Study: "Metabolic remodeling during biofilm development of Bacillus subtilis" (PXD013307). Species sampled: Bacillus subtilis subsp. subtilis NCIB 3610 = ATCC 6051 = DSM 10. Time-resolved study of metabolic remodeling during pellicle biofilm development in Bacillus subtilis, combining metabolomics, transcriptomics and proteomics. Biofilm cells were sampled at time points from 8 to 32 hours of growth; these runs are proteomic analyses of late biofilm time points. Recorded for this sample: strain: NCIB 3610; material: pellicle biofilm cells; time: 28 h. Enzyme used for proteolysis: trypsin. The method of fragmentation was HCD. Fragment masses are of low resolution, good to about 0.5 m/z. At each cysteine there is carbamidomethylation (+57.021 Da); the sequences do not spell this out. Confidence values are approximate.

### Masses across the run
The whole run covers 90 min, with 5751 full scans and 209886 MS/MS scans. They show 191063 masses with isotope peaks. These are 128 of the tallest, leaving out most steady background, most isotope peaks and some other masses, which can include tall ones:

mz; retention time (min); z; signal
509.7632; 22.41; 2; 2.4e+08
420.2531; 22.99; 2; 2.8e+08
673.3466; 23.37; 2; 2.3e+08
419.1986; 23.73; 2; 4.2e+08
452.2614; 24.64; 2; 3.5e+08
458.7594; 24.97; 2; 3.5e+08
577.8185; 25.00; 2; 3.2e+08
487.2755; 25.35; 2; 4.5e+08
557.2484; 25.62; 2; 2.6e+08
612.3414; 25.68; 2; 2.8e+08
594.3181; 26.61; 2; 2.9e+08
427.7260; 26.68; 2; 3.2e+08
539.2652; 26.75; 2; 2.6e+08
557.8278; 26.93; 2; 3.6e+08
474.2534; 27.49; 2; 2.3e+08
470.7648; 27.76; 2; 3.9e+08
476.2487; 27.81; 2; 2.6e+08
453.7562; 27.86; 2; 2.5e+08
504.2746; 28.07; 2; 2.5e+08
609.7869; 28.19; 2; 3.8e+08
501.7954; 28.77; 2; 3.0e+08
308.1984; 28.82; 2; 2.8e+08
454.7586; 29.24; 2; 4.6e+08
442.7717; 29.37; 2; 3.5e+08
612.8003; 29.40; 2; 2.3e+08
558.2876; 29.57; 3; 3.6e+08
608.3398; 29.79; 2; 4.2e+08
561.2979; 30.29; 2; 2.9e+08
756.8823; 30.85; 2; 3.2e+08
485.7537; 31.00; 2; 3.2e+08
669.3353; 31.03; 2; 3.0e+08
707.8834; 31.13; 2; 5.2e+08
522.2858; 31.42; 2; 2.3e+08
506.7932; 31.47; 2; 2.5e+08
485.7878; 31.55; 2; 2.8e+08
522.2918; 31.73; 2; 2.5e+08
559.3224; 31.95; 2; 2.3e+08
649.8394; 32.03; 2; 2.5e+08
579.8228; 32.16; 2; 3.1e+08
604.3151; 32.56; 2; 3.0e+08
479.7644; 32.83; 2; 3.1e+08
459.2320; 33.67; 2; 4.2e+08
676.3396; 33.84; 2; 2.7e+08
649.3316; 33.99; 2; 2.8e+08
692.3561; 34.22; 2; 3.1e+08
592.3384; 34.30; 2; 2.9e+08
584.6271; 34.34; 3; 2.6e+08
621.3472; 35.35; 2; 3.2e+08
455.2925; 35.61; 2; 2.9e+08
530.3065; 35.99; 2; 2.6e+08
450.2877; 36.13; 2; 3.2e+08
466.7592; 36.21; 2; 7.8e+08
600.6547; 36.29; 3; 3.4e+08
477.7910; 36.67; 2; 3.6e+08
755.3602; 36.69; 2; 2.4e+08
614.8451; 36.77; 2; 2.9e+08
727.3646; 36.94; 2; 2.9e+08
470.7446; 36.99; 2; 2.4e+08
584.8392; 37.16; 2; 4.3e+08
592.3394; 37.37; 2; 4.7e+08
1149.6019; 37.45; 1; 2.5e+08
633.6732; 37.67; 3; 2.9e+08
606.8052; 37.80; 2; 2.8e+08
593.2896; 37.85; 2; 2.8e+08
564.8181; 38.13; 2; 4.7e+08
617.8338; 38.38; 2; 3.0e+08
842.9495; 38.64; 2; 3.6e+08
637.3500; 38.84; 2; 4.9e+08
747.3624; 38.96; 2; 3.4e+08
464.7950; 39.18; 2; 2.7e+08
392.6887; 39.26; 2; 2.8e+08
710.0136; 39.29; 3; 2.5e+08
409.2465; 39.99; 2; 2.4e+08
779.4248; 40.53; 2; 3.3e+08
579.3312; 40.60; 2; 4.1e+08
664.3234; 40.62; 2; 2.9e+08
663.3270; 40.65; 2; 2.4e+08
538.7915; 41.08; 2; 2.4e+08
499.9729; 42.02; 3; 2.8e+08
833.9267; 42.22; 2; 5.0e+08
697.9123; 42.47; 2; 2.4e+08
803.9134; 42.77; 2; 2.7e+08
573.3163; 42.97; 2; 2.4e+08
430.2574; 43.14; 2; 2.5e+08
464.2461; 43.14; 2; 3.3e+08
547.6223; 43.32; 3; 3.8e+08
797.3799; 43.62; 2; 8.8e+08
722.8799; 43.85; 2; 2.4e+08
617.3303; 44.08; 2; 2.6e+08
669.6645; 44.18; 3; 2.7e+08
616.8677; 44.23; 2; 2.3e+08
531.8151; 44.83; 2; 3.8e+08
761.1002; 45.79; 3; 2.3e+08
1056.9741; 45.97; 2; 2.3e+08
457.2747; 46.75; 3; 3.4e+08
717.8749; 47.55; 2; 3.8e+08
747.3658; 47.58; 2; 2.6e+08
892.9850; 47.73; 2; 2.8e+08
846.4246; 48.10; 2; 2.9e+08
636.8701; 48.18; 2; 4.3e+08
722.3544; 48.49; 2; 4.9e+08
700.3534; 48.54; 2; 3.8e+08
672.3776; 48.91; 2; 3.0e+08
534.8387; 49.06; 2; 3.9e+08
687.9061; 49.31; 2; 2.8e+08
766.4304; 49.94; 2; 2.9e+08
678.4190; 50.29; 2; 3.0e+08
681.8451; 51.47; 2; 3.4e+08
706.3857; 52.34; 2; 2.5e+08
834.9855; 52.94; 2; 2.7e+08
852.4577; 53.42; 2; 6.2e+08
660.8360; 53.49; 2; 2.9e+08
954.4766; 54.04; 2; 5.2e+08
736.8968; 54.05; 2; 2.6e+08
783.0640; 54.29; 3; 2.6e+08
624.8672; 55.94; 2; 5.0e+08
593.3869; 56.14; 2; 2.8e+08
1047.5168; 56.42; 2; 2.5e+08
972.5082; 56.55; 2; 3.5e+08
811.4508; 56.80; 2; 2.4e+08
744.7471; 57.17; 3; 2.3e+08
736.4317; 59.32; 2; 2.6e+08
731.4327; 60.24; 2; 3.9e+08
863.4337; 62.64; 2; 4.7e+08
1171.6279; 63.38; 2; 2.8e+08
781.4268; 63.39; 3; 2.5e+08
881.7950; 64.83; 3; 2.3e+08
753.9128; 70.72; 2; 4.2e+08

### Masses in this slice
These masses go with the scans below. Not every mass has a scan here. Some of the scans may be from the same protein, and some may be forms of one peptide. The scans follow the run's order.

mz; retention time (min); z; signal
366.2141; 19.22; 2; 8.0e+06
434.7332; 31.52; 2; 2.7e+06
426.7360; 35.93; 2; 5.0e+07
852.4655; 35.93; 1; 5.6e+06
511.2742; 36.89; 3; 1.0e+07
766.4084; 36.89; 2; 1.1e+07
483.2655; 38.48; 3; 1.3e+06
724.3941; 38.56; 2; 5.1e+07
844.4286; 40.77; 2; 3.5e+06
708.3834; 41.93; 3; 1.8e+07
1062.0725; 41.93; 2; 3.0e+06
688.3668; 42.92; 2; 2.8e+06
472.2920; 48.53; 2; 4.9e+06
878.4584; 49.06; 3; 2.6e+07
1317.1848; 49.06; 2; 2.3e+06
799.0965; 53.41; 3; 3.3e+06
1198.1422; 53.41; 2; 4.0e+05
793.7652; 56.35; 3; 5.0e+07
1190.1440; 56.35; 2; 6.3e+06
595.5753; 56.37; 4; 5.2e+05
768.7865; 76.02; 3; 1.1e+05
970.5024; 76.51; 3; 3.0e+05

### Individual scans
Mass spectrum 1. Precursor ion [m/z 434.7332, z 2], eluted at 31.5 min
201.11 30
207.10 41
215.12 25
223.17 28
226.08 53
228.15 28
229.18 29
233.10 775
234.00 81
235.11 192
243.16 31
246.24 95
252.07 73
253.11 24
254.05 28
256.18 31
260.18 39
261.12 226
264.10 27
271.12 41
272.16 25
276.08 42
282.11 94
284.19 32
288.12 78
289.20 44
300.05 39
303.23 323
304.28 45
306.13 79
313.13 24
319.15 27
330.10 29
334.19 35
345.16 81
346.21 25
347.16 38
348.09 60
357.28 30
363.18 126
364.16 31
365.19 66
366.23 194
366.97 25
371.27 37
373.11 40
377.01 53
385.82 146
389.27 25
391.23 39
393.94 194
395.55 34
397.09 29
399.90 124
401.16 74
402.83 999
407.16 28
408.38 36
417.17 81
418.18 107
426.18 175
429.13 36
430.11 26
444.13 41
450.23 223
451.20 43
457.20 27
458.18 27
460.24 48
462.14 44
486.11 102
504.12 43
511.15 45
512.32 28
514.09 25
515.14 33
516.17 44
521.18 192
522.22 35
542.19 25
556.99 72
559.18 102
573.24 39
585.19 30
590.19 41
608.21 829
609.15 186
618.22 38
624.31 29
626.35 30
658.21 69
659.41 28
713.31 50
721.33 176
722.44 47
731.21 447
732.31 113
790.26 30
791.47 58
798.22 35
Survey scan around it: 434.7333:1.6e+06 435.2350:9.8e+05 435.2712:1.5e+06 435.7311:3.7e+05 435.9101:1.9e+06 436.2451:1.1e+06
Identified fragments: y2 246.24; y3 303.23; y4 450.23; y5 521.18; y6 608.21; y7 721.33; b2 261.12; b3 348.09; b2-H2O 243.16; b3-H2O 330.10; b4-H2O 401.16; a2 233.10; y4 iso1 451.20; y5 iso1 522.22; y6 iso1 609.15
Likeliest peptide: M(ox)LSAFGVK 0.99
Protein: 3-phosphoshikimate 1-carboxyvinyltransferase (aroA, P20691)

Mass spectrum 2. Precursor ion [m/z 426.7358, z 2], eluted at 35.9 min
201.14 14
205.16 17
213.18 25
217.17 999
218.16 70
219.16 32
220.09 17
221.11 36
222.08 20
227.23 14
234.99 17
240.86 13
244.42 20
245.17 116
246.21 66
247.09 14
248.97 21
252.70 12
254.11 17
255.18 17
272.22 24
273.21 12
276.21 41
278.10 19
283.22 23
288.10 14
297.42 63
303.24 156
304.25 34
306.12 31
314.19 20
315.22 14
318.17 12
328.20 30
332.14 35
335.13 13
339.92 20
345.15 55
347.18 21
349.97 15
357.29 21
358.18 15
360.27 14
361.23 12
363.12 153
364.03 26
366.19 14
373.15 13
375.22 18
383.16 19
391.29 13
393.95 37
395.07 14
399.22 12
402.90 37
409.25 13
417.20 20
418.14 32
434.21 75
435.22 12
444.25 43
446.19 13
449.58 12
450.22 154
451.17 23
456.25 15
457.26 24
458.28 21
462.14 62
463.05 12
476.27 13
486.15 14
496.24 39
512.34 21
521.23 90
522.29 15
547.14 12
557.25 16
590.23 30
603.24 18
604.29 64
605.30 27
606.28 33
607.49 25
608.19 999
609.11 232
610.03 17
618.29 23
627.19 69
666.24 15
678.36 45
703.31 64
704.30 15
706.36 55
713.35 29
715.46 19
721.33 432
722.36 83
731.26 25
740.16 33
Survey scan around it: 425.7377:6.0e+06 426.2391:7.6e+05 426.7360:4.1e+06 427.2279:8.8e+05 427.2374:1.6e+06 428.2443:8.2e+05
Relative to scan 1, the neutral mass is about 15.99 Da lighter. Recurring here: that scan's y3, y4, y5, y6 and y7. Shifted by that mass: scan 1's b2 to 245.17, b3 to 332.14.
Identified fragments: y3 303.24; y4 450.22; y5 521.23; y6 608.19; y7 721.33; b2 245.17; b3 332.14; b7 706.36; a2 217.17; y4 iso1 451.17; y5 iso1 522.29; y6 iso1 609.11; y7 iso1 722.36
Likeliest peptide: MLSAFGVK 0.99
Protein: 3-phosphoshikimate 1-carboxyvinyltransferase (aroA, P20691)

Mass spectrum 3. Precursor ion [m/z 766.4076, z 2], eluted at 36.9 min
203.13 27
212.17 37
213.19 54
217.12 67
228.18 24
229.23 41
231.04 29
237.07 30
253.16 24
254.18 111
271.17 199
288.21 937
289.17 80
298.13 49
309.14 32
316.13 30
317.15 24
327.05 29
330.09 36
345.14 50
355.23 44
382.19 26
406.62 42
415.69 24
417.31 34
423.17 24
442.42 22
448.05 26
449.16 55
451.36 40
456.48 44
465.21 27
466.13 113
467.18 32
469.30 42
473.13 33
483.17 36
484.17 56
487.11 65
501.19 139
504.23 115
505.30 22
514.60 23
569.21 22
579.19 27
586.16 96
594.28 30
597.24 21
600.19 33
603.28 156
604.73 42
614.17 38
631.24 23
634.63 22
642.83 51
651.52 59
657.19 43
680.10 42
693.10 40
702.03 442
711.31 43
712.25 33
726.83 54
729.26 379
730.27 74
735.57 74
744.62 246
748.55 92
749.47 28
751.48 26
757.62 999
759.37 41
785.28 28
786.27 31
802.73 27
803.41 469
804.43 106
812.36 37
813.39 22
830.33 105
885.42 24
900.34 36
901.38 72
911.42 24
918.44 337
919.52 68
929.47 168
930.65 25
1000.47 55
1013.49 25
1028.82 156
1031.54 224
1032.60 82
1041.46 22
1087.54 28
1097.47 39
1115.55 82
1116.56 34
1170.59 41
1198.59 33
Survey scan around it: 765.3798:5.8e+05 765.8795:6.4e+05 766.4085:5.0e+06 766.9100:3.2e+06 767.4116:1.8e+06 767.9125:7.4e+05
Identified fragments: y2 288.21; y3 417.31; y4 504.23; y5 603.28; y7 803.41; y8 918.44; y9 1031.54; y12++ 702.03; b2 231.04; b3 345.14; b4 501.19; b6 729.26; b7 830.33; b8 929.47; b10 1115.55; y2-NH3 271.17; y9-H2O 1013.49; y10-NH3 1170.59; b3-H2O 327.05; b4-H2O 483.17; b4-NH3 484.17; b5-NH3 597.24; b6-H2O 711.31; b7-H2O 812.36; b8-H2O 911.42; b10-H2O 1097.47; a2 203.13; a4 473.13; a10 1087.54; p-H2O++ 757.62; y4 iso1 505.30; b6 iso1 730.27; y7 iso1 804.43; y8 iso1 919.52; b8 iso1 930.65; y9 iso1 1032.60; b10 iso1 1116.56
Likeliest peptide: ETNRIDTVVSELR 0.99
Protein: 3-phosphoshikimate 1-carboxyvinyltransferase (aroA, P20691)

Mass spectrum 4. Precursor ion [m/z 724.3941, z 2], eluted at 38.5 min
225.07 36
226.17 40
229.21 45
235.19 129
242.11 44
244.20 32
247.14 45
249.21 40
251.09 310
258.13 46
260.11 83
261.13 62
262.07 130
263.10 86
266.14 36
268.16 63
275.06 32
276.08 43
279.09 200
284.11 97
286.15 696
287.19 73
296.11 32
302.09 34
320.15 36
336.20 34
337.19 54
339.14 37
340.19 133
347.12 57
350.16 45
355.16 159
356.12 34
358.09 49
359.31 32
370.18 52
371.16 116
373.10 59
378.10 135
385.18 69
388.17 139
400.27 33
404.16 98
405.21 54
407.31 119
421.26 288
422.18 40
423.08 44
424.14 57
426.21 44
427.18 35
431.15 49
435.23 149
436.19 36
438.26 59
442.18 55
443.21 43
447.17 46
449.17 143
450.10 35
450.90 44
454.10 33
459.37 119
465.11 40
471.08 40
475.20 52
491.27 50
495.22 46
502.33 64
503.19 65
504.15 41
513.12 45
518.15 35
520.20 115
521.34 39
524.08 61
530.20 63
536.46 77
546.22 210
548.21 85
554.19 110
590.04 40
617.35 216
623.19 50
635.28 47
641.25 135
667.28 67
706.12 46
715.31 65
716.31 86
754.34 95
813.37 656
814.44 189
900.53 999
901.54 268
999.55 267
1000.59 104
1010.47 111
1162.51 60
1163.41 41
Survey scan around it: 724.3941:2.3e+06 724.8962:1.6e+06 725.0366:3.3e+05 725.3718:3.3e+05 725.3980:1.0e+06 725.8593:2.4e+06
Identified fragments: y2 260.11; y3 388.17; y4 459.37; y5 546.22; y6 617.35; y7 716.31; y8 813.37; y8++ 407.31; y9 900.53; y10 999.55; b3 286.15; b4 449.17; b5 548.21; b6 635.28; y2-H2O 242.11; y3-H2O 370.18; y3-NH3 371.16; b3-H2O 268.16; b4-H2O 431.15; b5-H2O 530.20; a3 258.13; a4 421.26; a5 520.20; b4 iso1 450.10; y8 iso1 814.44; y9 iso1 901.54; y10 iso1 1000.59
Likeliest peptide: GIDYVSPVASAQIK 0.99
Protein: 3-phosphoshikimate 1-carboxyvinyltransferase (aroA, P20691)

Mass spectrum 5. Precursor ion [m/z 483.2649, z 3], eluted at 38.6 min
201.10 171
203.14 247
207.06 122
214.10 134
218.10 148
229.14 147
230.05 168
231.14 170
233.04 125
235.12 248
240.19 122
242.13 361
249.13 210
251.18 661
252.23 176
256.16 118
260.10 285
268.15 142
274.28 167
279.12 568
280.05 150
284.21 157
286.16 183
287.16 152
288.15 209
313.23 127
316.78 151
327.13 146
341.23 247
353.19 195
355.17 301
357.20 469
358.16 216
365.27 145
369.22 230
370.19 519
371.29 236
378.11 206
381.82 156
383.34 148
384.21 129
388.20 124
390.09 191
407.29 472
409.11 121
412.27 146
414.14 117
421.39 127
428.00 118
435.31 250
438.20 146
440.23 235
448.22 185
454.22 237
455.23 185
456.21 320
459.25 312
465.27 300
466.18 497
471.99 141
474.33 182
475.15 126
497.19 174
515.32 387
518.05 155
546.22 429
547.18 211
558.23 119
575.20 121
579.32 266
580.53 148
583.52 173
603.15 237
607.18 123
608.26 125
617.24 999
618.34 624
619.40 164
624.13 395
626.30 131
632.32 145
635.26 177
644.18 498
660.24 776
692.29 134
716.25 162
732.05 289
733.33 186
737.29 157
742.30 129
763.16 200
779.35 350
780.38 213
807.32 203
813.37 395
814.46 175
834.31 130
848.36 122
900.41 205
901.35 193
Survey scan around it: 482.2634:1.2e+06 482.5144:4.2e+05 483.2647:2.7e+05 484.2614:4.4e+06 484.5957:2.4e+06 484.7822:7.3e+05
Same neutral mass as scan 4, in a different charge state and at about the same time. Recurring here: scan 4's y3, y4, y5, y6, y7, y8, y8++ and y9.
Identified fragments: y2 260.10; y3 388.20; y4 459.25; y5 546.22; y6 617.24; y7 716.25; y8 813.37; y8++ 407.29; y9 900.41; b6 635.26; y2-H2O 242.13; y3-H2O 370.19; y8 iso1 814.46
Likeliest peptide: GIDYVSPVASAQIK 0.90
Protein: 3-phosphoshikimate 1-carboxyvinyltransferase (aroA, P20691)

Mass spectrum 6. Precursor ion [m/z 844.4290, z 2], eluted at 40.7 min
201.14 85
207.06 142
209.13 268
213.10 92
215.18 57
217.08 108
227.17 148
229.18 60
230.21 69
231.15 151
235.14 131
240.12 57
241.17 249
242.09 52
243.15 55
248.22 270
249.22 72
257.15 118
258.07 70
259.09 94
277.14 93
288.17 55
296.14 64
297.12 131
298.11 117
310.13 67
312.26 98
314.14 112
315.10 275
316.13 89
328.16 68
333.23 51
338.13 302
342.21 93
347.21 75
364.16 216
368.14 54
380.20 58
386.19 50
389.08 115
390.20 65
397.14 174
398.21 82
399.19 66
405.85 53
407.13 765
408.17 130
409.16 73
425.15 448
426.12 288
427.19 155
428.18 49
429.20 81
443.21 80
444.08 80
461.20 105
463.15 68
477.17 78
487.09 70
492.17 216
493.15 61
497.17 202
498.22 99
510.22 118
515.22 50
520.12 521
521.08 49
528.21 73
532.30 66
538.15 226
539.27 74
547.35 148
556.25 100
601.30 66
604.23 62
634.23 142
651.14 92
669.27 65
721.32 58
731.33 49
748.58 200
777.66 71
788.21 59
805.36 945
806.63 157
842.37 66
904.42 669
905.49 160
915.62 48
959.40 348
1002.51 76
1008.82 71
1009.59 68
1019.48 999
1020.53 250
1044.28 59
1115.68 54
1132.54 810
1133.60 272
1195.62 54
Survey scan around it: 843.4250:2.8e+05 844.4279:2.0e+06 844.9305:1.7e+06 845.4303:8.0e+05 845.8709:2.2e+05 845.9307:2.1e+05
Identified fragments: y2 288.17; y3 389.08; y5 547.35; y6 634.23; y8 805.36; y9 904.42; y10 1019.48; y10++ 510.22; y11 1132.54; b2 227.17; b4 443.21; b5 556.25; b6 669.27; y10-NH3 1002.51; b2-H2O 209.13; b3-H2O 338.13; b4-H2O 425.15; b5-H2O 538.15; a3 328.16; a5 528.21; b5-H2O iso1 539.27; y9 iso1 905.49; y10 iso1 1020.53; y11 iso1 1133.60
Likeliest peptide: EPESLLDVGNSGTTIR 0.99
Protein: 3-phosphoshikimate 1-carboxyvinyltransferase (aroA, P20691)

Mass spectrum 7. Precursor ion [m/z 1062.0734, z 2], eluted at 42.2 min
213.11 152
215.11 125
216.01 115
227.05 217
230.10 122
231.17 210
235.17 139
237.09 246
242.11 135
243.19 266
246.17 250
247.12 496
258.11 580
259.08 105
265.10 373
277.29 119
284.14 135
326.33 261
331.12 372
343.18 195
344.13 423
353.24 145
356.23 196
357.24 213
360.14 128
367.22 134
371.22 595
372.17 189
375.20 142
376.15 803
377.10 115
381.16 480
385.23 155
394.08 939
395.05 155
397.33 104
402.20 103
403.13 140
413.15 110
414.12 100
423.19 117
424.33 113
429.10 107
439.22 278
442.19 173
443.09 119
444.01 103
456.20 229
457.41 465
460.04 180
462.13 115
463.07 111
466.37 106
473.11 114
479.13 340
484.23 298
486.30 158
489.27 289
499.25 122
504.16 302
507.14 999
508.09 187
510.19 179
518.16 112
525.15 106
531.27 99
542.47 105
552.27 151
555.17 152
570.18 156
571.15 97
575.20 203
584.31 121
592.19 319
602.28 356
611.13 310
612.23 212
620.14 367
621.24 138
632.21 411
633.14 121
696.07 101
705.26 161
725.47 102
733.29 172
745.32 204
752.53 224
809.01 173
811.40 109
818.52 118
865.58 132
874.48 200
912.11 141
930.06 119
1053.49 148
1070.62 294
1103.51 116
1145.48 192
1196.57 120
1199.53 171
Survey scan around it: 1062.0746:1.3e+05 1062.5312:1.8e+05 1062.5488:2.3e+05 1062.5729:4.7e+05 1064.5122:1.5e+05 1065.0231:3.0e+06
Identified fragments: y2 284.14; y3 381.16; y4 510.19; y5 611.13; y7 811.40; y10 1070.62; y11 1199.53; b3 258.11; b4 371.22; b5 484.23; b6 555.17; b8 725.47; b4-H2O 353.24; a3 230.10; a4 343.18; a7 584.31; b4 iso1 372.17
Likeliest peptide: SAVLLAGLQAEGTTTVTEPHK 0.99
Protein: 3-phosphoshikimate 1-carboxyvinyltransferase (aroA, P20691)

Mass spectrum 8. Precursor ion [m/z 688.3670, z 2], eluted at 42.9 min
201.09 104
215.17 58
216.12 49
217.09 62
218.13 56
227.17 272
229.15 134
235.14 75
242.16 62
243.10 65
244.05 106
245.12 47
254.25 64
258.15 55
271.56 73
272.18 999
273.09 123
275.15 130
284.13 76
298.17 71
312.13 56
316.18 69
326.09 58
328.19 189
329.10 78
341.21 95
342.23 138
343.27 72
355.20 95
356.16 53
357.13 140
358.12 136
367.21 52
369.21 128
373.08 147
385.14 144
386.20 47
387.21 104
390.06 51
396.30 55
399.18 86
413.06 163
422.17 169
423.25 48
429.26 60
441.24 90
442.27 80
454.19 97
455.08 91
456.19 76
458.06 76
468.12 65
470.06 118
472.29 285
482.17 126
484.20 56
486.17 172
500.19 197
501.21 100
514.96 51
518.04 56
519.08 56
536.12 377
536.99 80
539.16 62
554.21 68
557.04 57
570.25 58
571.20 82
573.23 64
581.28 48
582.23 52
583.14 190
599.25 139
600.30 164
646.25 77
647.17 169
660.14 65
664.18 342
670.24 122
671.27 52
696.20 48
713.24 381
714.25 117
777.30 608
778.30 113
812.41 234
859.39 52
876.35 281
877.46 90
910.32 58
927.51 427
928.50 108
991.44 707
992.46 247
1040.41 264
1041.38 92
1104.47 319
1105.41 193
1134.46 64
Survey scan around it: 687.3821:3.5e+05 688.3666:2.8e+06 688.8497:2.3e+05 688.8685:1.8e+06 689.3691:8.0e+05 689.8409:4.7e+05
Identified fragments: y3 275.15; y4 422.17; y5 536.12; y6 664.18; y7 777.30; y8 876.35; y9 991.44; y10 1104.47; b3 272.18; b4 385.14; b5 500.19; b6 599.25; y3-NH3 258.15; y6-H2O 646.25; y6-NH3 647.17; y8-NH3 859.39; b4-H2O 367.21; b5-H2O 482.17; b6-H2O 581.28; a3 244.05; a4 357.13; a5 472.29; a8 812.41; b4 iso1 386.20; y4 iso1 423.25; y5 iso1 536.99; y7 iso1 778.30; y8 iso1 877.46; y9 iso1 992.46; y10 iso1 1105.41
Likeliest peptide: TGIIDVLQNM(ox)GAK 0.99
Protein: 3-phosphoshikimate 1-carboxyvinyltransferase (aroA, P20691)

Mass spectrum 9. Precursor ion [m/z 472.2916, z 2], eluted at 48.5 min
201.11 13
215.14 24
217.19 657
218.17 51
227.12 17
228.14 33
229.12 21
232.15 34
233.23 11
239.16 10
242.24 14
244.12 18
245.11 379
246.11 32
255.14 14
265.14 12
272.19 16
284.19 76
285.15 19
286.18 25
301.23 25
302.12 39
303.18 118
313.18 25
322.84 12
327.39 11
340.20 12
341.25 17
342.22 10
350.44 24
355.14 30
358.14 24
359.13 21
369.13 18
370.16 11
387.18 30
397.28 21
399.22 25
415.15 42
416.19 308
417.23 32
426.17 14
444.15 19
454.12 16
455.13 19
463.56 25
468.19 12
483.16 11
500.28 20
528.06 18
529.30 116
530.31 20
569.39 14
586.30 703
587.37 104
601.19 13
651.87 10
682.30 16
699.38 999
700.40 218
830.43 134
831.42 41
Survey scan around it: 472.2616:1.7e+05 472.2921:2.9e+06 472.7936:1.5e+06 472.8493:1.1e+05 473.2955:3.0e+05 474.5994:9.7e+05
Identified fragments: y2 232.15; y3 303.18; y4 416.19; y5 529.30; y6 586.30; y7 699.38; y8 830.43; b2 245.11; b3 358.14; b4 415.15; y2-NH3 215.14; y3-NH3 286.18; y4-NH3 399.22; b4-H2O 397.28; a2 217.19; a4 387.18; a5 500.28; y4 iso1 417.23; y5 iso1 530.31; y6 iso1 587.37; y7 iso1 700.40; y8 iso1 831.42
Likeliest peptide: LMLGILAGR 0.99
Protein: 3-phosphoshikimate 1-carboxyvinyltransferase (aroA, P20691)

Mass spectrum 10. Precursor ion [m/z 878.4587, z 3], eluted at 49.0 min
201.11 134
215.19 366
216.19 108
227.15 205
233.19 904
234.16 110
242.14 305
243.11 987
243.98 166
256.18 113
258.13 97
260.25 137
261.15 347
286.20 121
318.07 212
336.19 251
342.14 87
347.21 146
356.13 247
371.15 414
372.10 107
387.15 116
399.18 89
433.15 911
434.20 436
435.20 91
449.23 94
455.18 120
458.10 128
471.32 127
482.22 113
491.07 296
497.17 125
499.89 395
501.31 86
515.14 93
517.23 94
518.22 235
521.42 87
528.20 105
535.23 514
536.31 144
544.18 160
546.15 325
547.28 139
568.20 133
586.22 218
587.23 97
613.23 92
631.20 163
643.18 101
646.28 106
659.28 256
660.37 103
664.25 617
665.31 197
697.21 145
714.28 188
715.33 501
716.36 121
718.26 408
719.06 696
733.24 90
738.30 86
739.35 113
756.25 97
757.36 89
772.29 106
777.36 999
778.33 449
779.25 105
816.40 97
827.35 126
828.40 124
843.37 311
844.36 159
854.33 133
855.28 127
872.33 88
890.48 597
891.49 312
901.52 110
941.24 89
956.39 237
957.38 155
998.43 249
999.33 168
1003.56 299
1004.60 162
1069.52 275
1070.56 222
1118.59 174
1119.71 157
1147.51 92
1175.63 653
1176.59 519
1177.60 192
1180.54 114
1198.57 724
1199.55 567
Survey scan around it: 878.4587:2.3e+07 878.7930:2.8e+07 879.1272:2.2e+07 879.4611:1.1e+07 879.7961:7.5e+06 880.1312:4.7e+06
Identified fragments: y2 260.25; y3 347.21; y4 434.20; y5 535.23; y6 664.25; y7 777.36; y8 890.48; y9 1003.56; y10 1118.59; y11 1175.63; y13++ 718.26; b2 243.11; b3 356.13; b7 739.35; b8 854.33; b9++ 471.32; b10 998.43; b10++ 499.89; b11 1069.52; b12 1198.57; y2-H2O 242.14; y5-H2O 517.23; y5-NH3 518.22; y6-H2O 646.28; b12-H2O 1180.54; a2 215.19; y4 iso1 435.20; y5 iso1 536.31; y6 iso1 665.31; y7 iso1 778.33; y8 iso1 891.49; b10 iso1 999.33; y9 iso1 1004.60; b11 iso1 1070.56; y11 iso1 1176.59; b12 iso1 1199.55
Likeliest peptide: LEIKPSADSGAEPYGDLIIETSSLK 0.99
Protein: 3-phosphoshikimate 1-carboxyvinyltransferase (aroA, P20691)

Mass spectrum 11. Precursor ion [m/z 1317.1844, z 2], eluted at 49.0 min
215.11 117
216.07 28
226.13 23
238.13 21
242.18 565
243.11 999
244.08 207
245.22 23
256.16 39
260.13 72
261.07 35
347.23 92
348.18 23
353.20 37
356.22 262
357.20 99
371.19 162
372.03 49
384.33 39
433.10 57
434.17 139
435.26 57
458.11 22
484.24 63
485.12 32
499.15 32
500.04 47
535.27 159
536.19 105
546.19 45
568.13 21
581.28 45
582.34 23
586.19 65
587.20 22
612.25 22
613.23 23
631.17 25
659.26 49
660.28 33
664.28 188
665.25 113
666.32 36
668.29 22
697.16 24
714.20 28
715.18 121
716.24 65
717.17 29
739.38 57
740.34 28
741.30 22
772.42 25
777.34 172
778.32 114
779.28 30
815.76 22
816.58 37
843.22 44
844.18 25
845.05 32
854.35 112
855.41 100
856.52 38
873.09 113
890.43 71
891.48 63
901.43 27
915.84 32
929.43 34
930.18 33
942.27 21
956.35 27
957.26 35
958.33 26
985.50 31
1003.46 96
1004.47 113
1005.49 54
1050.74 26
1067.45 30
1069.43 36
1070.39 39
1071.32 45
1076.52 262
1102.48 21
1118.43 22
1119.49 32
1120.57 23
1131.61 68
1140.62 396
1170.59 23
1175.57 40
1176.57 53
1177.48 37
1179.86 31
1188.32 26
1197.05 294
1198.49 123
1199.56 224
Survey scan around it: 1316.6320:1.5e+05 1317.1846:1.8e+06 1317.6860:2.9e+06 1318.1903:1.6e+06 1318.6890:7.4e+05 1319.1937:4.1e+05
Same neutral mass as scan 10, at another charge and at about the same time. Recurring here: scan 10's y3, y4, y5, y6, y7, y8, y9 and y11.
Identified fragments: y2 260.13; y3 347.23; y4 434.17; y5 535.27; y6 664.28; y7 777.34; y8 890.43; y9 1003.46; y11 1175.57; b2 243.11; b3 356.22; b4 484.24; b5 581.28; b6 668.29; b7 739.38; b8 854.35; b11 1069.43; b12 1198.49; y2-H2O 242.18; a2 215.11; y4 iso1 435.26; b7 iso1 740.34
Likeliest peptide: LEIKPSADSGAEPYGDLIIETSSLK 0.99
Protein: 3-phosphoshikimate 1-carboxyvinyltransferase (aroA, P20691)

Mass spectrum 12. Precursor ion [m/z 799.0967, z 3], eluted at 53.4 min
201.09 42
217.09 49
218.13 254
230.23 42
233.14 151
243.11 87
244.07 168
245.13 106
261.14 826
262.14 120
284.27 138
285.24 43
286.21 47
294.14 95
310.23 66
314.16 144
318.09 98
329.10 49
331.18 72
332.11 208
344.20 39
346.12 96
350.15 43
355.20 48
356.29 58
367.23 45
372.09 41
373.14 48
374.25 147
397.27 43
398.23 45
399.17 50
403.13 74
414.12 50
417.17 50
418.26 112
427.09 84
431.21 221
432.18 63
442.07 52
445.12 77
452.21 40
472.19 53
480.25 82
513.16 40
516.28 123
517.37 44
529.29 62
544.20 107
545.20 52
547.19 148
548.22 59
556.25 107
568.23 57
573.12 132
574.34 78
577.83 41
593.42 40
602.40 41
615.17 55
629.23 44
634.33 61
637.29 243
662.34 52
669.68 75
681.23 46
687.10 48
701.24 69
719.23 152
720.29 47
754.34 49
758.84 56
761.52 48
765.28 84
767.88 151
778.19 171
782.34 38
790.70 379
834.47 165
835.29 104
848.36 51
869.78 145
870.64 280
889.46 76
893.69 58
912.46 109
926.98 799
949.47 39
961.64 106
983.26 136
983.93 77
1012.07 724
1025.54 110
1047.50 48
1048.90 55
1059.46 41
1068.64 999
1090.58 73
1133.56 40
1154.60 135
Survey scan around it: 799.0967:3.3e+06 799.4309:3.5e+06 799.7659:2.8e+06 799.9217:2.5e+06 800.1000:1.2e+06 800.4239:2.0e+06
Identified fragments: y2 218.13; y3 331.18; y4 418.26; y5 547.19; y6 662.34; y7 719.23; y8 790.70; y9 889.46; y11 1047.50; y16++ 834.47; y17++ 869.78; y19++ 983.26; b2 261.14; b3 374.25; b4 431.21; b5 544.20; b11++ 593.42; y3-NH3 314.16; y5-H2O 529.29; b2-H2O 243.11; a2 233.14; a3 346.12; b4 iso1 432.18; y5 iso1 548.22; y7 iso1 720.29
Likeliest peptide: LM(ox)LGILAGRPFYSAVAGDESIAK 0.99
Protein: 3-phosphoshikimate 1-carboxyvinyltransferase (aroA, P20691)

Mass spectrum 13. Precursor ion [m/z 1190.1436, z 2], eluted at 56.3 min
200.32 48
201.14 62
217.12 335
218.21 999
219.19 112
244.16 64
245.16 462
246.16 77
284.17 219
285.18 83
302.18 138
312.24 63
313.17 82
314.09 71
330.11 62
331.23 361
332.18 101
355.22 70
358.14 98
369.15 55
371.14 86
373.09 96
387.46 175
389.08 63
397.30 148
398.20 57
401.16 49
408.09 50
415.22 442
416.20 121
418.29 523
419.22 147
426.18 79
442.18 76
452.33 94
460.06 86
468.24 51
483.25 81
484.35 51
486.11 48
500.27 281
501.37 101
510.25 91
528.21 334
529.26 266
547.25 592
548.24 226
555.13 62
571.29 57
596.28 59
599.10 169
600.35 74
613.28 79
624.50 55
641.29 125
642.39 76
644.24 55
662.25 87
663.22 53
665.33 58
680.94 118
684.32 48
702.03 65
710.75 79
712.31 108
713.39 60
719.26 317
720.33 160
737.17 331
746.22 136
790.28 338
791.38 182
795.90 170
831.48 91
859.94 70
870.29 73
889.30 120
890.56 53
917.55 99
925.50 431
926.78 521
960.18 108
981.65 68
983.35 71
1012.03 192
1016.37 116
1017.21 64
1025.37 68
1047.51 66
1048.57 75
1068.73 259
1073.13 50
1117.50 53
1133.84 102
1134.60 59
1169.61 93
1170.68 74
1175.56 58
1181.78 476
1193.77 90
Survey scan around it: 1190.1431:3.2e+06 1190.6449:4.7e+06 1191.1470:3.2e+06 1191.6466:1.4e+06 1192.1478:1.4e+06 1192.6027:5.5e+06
Compared with scan 12, the neutral mass is about 16.00 Da lighter. Shared peaks include that scan's y3, y4, y5, y6, y7, y8, y9 and y11. Moved by the same mass: scan 12's b2 to 245.16, b3 to 358.14, b4 to 415.22, b5 to 528.21.
Identified fragments: y2 218.21; y3 331.23; y4 418.29; y5 547.25; y6 662.25; y7 719.26; y8 790.28; y9 889.30; y11 1047.51; y18++ 926.78; y22++ 1133.84; b2 245.16; b3 358.14; b4 415.22; b5 528.21; b6 641.29; b7 712.31; b9 925.50; b11 1169.61; y2-NH3 201.14; y3-H2O 313.17; y4-NH3 401.16; y6-H2O 644.24; b4-H2O 397.30; b5-H2O 510.25; a2 217.12; a3 330.11; a5 500.27; a6 613.28; a7 684.32; b4 iso1 416.20; y4 iso1 419.22; y5 iso1 548.24; b7 iso1 713.39; y7 iso1 720.33; y8 iso1 791.38; b11 iso1 1170.68
Likeliest peptide: LMLGILAGRPFYSAVAGDESIAK 0.99
Protein: 3-phosphoshikimate 1-carboxyvinyltransferase (aroA, P20691)

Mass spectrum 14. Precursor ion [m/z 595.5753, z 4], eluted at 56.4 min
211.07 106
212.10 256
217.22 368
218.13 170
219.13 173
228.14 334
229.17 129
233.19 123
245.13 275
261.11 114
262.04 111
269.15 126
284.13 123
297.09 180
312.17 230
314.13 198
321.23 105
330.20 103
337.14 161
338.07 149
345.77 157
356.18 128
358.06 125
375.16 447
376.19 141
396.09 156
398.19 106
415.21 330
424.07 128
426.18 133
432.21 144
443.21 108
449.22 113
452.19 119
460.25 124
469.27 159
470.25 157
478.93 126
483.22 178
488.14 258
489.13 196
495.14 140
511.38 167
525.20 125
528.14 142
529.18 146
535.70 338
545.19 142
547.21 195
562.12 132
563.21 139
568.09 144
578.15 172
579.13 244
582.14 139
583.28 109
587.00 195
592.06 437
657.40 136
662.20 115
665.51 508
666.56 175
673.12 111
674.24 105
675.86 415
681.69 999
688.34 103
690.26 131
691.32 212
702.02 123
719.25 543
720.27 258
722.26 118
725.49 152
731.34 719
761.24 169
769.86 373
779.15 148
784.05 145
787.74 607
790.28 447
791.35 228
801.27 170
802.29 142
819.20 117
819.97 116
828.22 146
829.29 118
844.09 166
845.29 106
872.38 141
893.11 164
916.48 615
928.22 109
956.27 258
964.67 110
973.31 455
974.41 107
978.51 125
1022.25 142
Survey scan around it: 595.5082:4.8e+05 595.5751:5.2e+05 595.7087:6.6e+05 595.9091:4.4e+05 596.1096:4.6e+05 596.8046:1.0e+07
The same neutral mass as scan 13, in a different charge state and at about the same time. The peaks in common include that scan's b2, b3, b4, y5, y6, y7 and y8.
Identified fragments: y5 547.21; y6 662.20; y7 719.25; y8 790.28; b2 245.13; b3 358.06; b4 415.21; a2 217.22; a3 330.20; y7 iso1 720.27; y8 iso1 791.35
Likeliest peptide: LMLGILAGRPFYSAVAGDESIAK 0.99
Protein: 3-phosphoshikimate 1-carboxyvinyltransferase (aroA, P20691)

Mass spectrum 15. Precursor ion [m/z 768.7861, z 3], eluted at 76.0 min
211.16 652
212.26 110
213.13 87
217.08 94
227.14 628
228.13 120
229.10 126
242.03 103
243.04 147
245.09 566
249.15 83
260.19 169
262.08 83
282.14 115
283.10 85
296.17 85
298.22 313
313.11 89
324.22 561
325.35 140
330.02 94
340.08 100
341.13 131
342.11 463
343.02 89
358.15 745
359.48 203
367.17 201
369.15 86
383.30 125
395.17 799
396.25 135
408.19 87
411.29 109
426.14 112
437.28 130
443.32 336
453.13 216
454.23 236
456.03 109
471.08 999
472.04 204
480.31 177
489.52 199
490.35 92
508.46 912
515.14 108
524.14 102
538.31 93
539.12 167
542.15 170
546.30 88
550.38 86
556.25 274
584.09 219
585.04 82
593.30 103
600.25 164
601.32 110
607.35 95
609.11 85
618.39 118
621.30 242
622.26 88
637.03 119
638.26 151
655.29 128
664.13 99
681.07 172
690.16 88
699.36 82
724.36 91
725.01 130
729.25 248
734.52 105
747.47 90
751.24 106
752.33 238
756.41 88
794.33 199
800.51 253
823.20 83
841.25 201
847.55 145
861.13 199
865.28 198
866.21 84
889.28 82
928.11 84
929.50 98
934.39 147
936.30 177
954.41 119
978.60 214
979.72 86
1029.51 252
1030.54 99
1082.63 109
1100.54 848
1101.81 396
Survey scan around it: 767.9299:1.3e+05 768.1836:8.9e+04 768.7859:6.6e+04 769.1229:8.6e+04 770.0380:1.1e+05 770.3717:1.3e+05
Identified fragments: none
Likeliest peptide: unknown

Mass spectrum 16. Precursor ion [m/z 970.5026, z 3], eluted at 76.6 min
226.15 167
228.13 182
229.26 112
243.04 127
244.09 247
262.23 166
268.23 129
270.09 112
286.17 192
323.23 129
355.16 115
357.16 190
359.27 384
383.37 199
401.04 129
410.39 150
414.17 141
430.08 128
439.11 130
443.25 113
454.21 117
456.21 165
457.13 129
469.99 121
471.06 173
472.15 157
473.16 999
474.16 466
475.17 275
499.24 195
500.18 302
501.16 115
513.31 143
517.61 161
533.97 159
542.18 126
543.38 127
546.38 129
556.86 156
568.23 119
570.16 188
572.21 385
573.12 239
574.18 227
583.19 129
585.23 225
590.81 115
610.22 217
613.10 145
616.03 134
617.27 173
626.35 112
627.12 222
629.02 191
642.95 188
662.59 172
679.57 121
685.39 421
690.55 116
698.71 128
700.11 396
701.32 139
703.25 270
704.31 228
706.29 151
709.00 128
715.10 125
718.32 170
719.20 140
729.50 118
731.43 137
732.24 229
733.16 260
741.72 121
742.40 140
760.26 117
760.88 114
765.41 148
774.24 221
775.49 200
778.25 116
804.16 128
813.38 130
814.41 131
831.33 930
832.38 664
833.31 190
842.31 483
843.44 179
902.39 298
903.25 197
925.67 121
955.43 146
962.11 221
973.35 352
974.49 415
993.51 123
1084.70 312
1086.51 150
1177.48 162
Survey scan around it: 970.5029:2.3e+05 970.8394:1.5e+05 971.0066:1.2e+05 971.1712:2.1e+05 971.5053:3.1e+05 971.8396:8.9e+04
Identified fragments: y4 473.16; y5 572.21; y6 703.25; y7 774.24; y9 902.39; y10 973.35; y11 1086.51; b3 286.17; b4 357.16; b6 585.23; b7 732.24; b16++ 765.41; y2-H2O 244.09; y10-H2O 955.43; b14-H2O++ 685.39; b8-H2O or y8-H2O 813.38; y8 or b8 831.33; y9 iso1 903.25
Likeliest peptide: LTAADIFVPGDISSAAFFLAAGAMVPNSR 0.99
Protein: 3-phosphoshikimate 1-carboxyvinyltransferase (aroA, P20691)

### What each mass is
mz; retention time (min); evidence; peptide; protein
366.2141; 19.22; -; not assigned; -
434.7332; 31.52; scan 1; M(ox)LSAFGVK; aroA
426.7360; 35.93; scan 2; MLSAFGVK; aroA
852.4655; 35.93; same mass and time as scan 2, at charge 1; MLSAFGVK; aroA
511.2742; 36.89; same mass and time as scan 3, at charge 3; ETNRIDTVVSELR; aroA
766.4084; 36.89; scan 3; ETNRIDTVVSELR; aroA
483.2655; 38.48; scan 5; GIDYVSPVASAQIK; aroA
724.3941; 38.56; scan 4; GIDYVSPVASAQIK; aroA
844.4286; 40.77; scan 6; EPESLLDVGNSGTTIR; aroA
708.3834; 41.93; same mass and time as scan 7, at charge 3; SAVLLAGLQAEGTTTVTEPHK; aroA
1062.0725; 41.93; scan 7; SAVLLAGLQAEGTTTVTEPHK; aroA
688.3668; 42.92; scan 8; TGIIDVLQNM(ox)GAK; aroA
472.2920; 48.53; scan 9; LMLGILAGR; aroA
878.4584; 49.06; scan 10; LEIKPSADSGAEPYGDLIIETSSLK; aroA
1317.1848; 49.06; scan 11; LEIKPSADSGAEPYGDLIIETSSLK; aroA
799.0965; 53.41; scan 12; LM(ox)LGILAGRPFYSAVAGDESIAK; aroA
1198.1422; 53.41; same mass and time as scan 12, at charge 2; LM(ox)LGILAGRPFYSAVAGDESIAK; aroA
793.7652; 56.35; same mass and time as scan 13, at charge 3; LMLGILAGRPFYSAVAGDESIAK; aroA
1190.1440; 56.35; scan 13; LMLGILAGRPFYSAVAGDESIAK; aroA
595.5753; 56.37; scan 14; LMLGILAGRPFYSAVAGDESIAK; aroA
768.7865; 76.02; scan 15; not assigned; -
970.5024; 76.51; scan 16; LTAADIFVPGDISSAAFFLAAGAMVPNSR; aroA

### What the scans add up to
- Scans 1, 2, 3, 4, 5, 6, 7, 8, 9, 10, 11, 12, 13, 14 and 16: 10 peptides of 3-phosphoshikimate 1-carboxyvinyltransferase (aroA, P20691). These scans cover residues 80-118, 155-189, 197-204, 220-248, 261-298 and 340-352 of its 428 residues.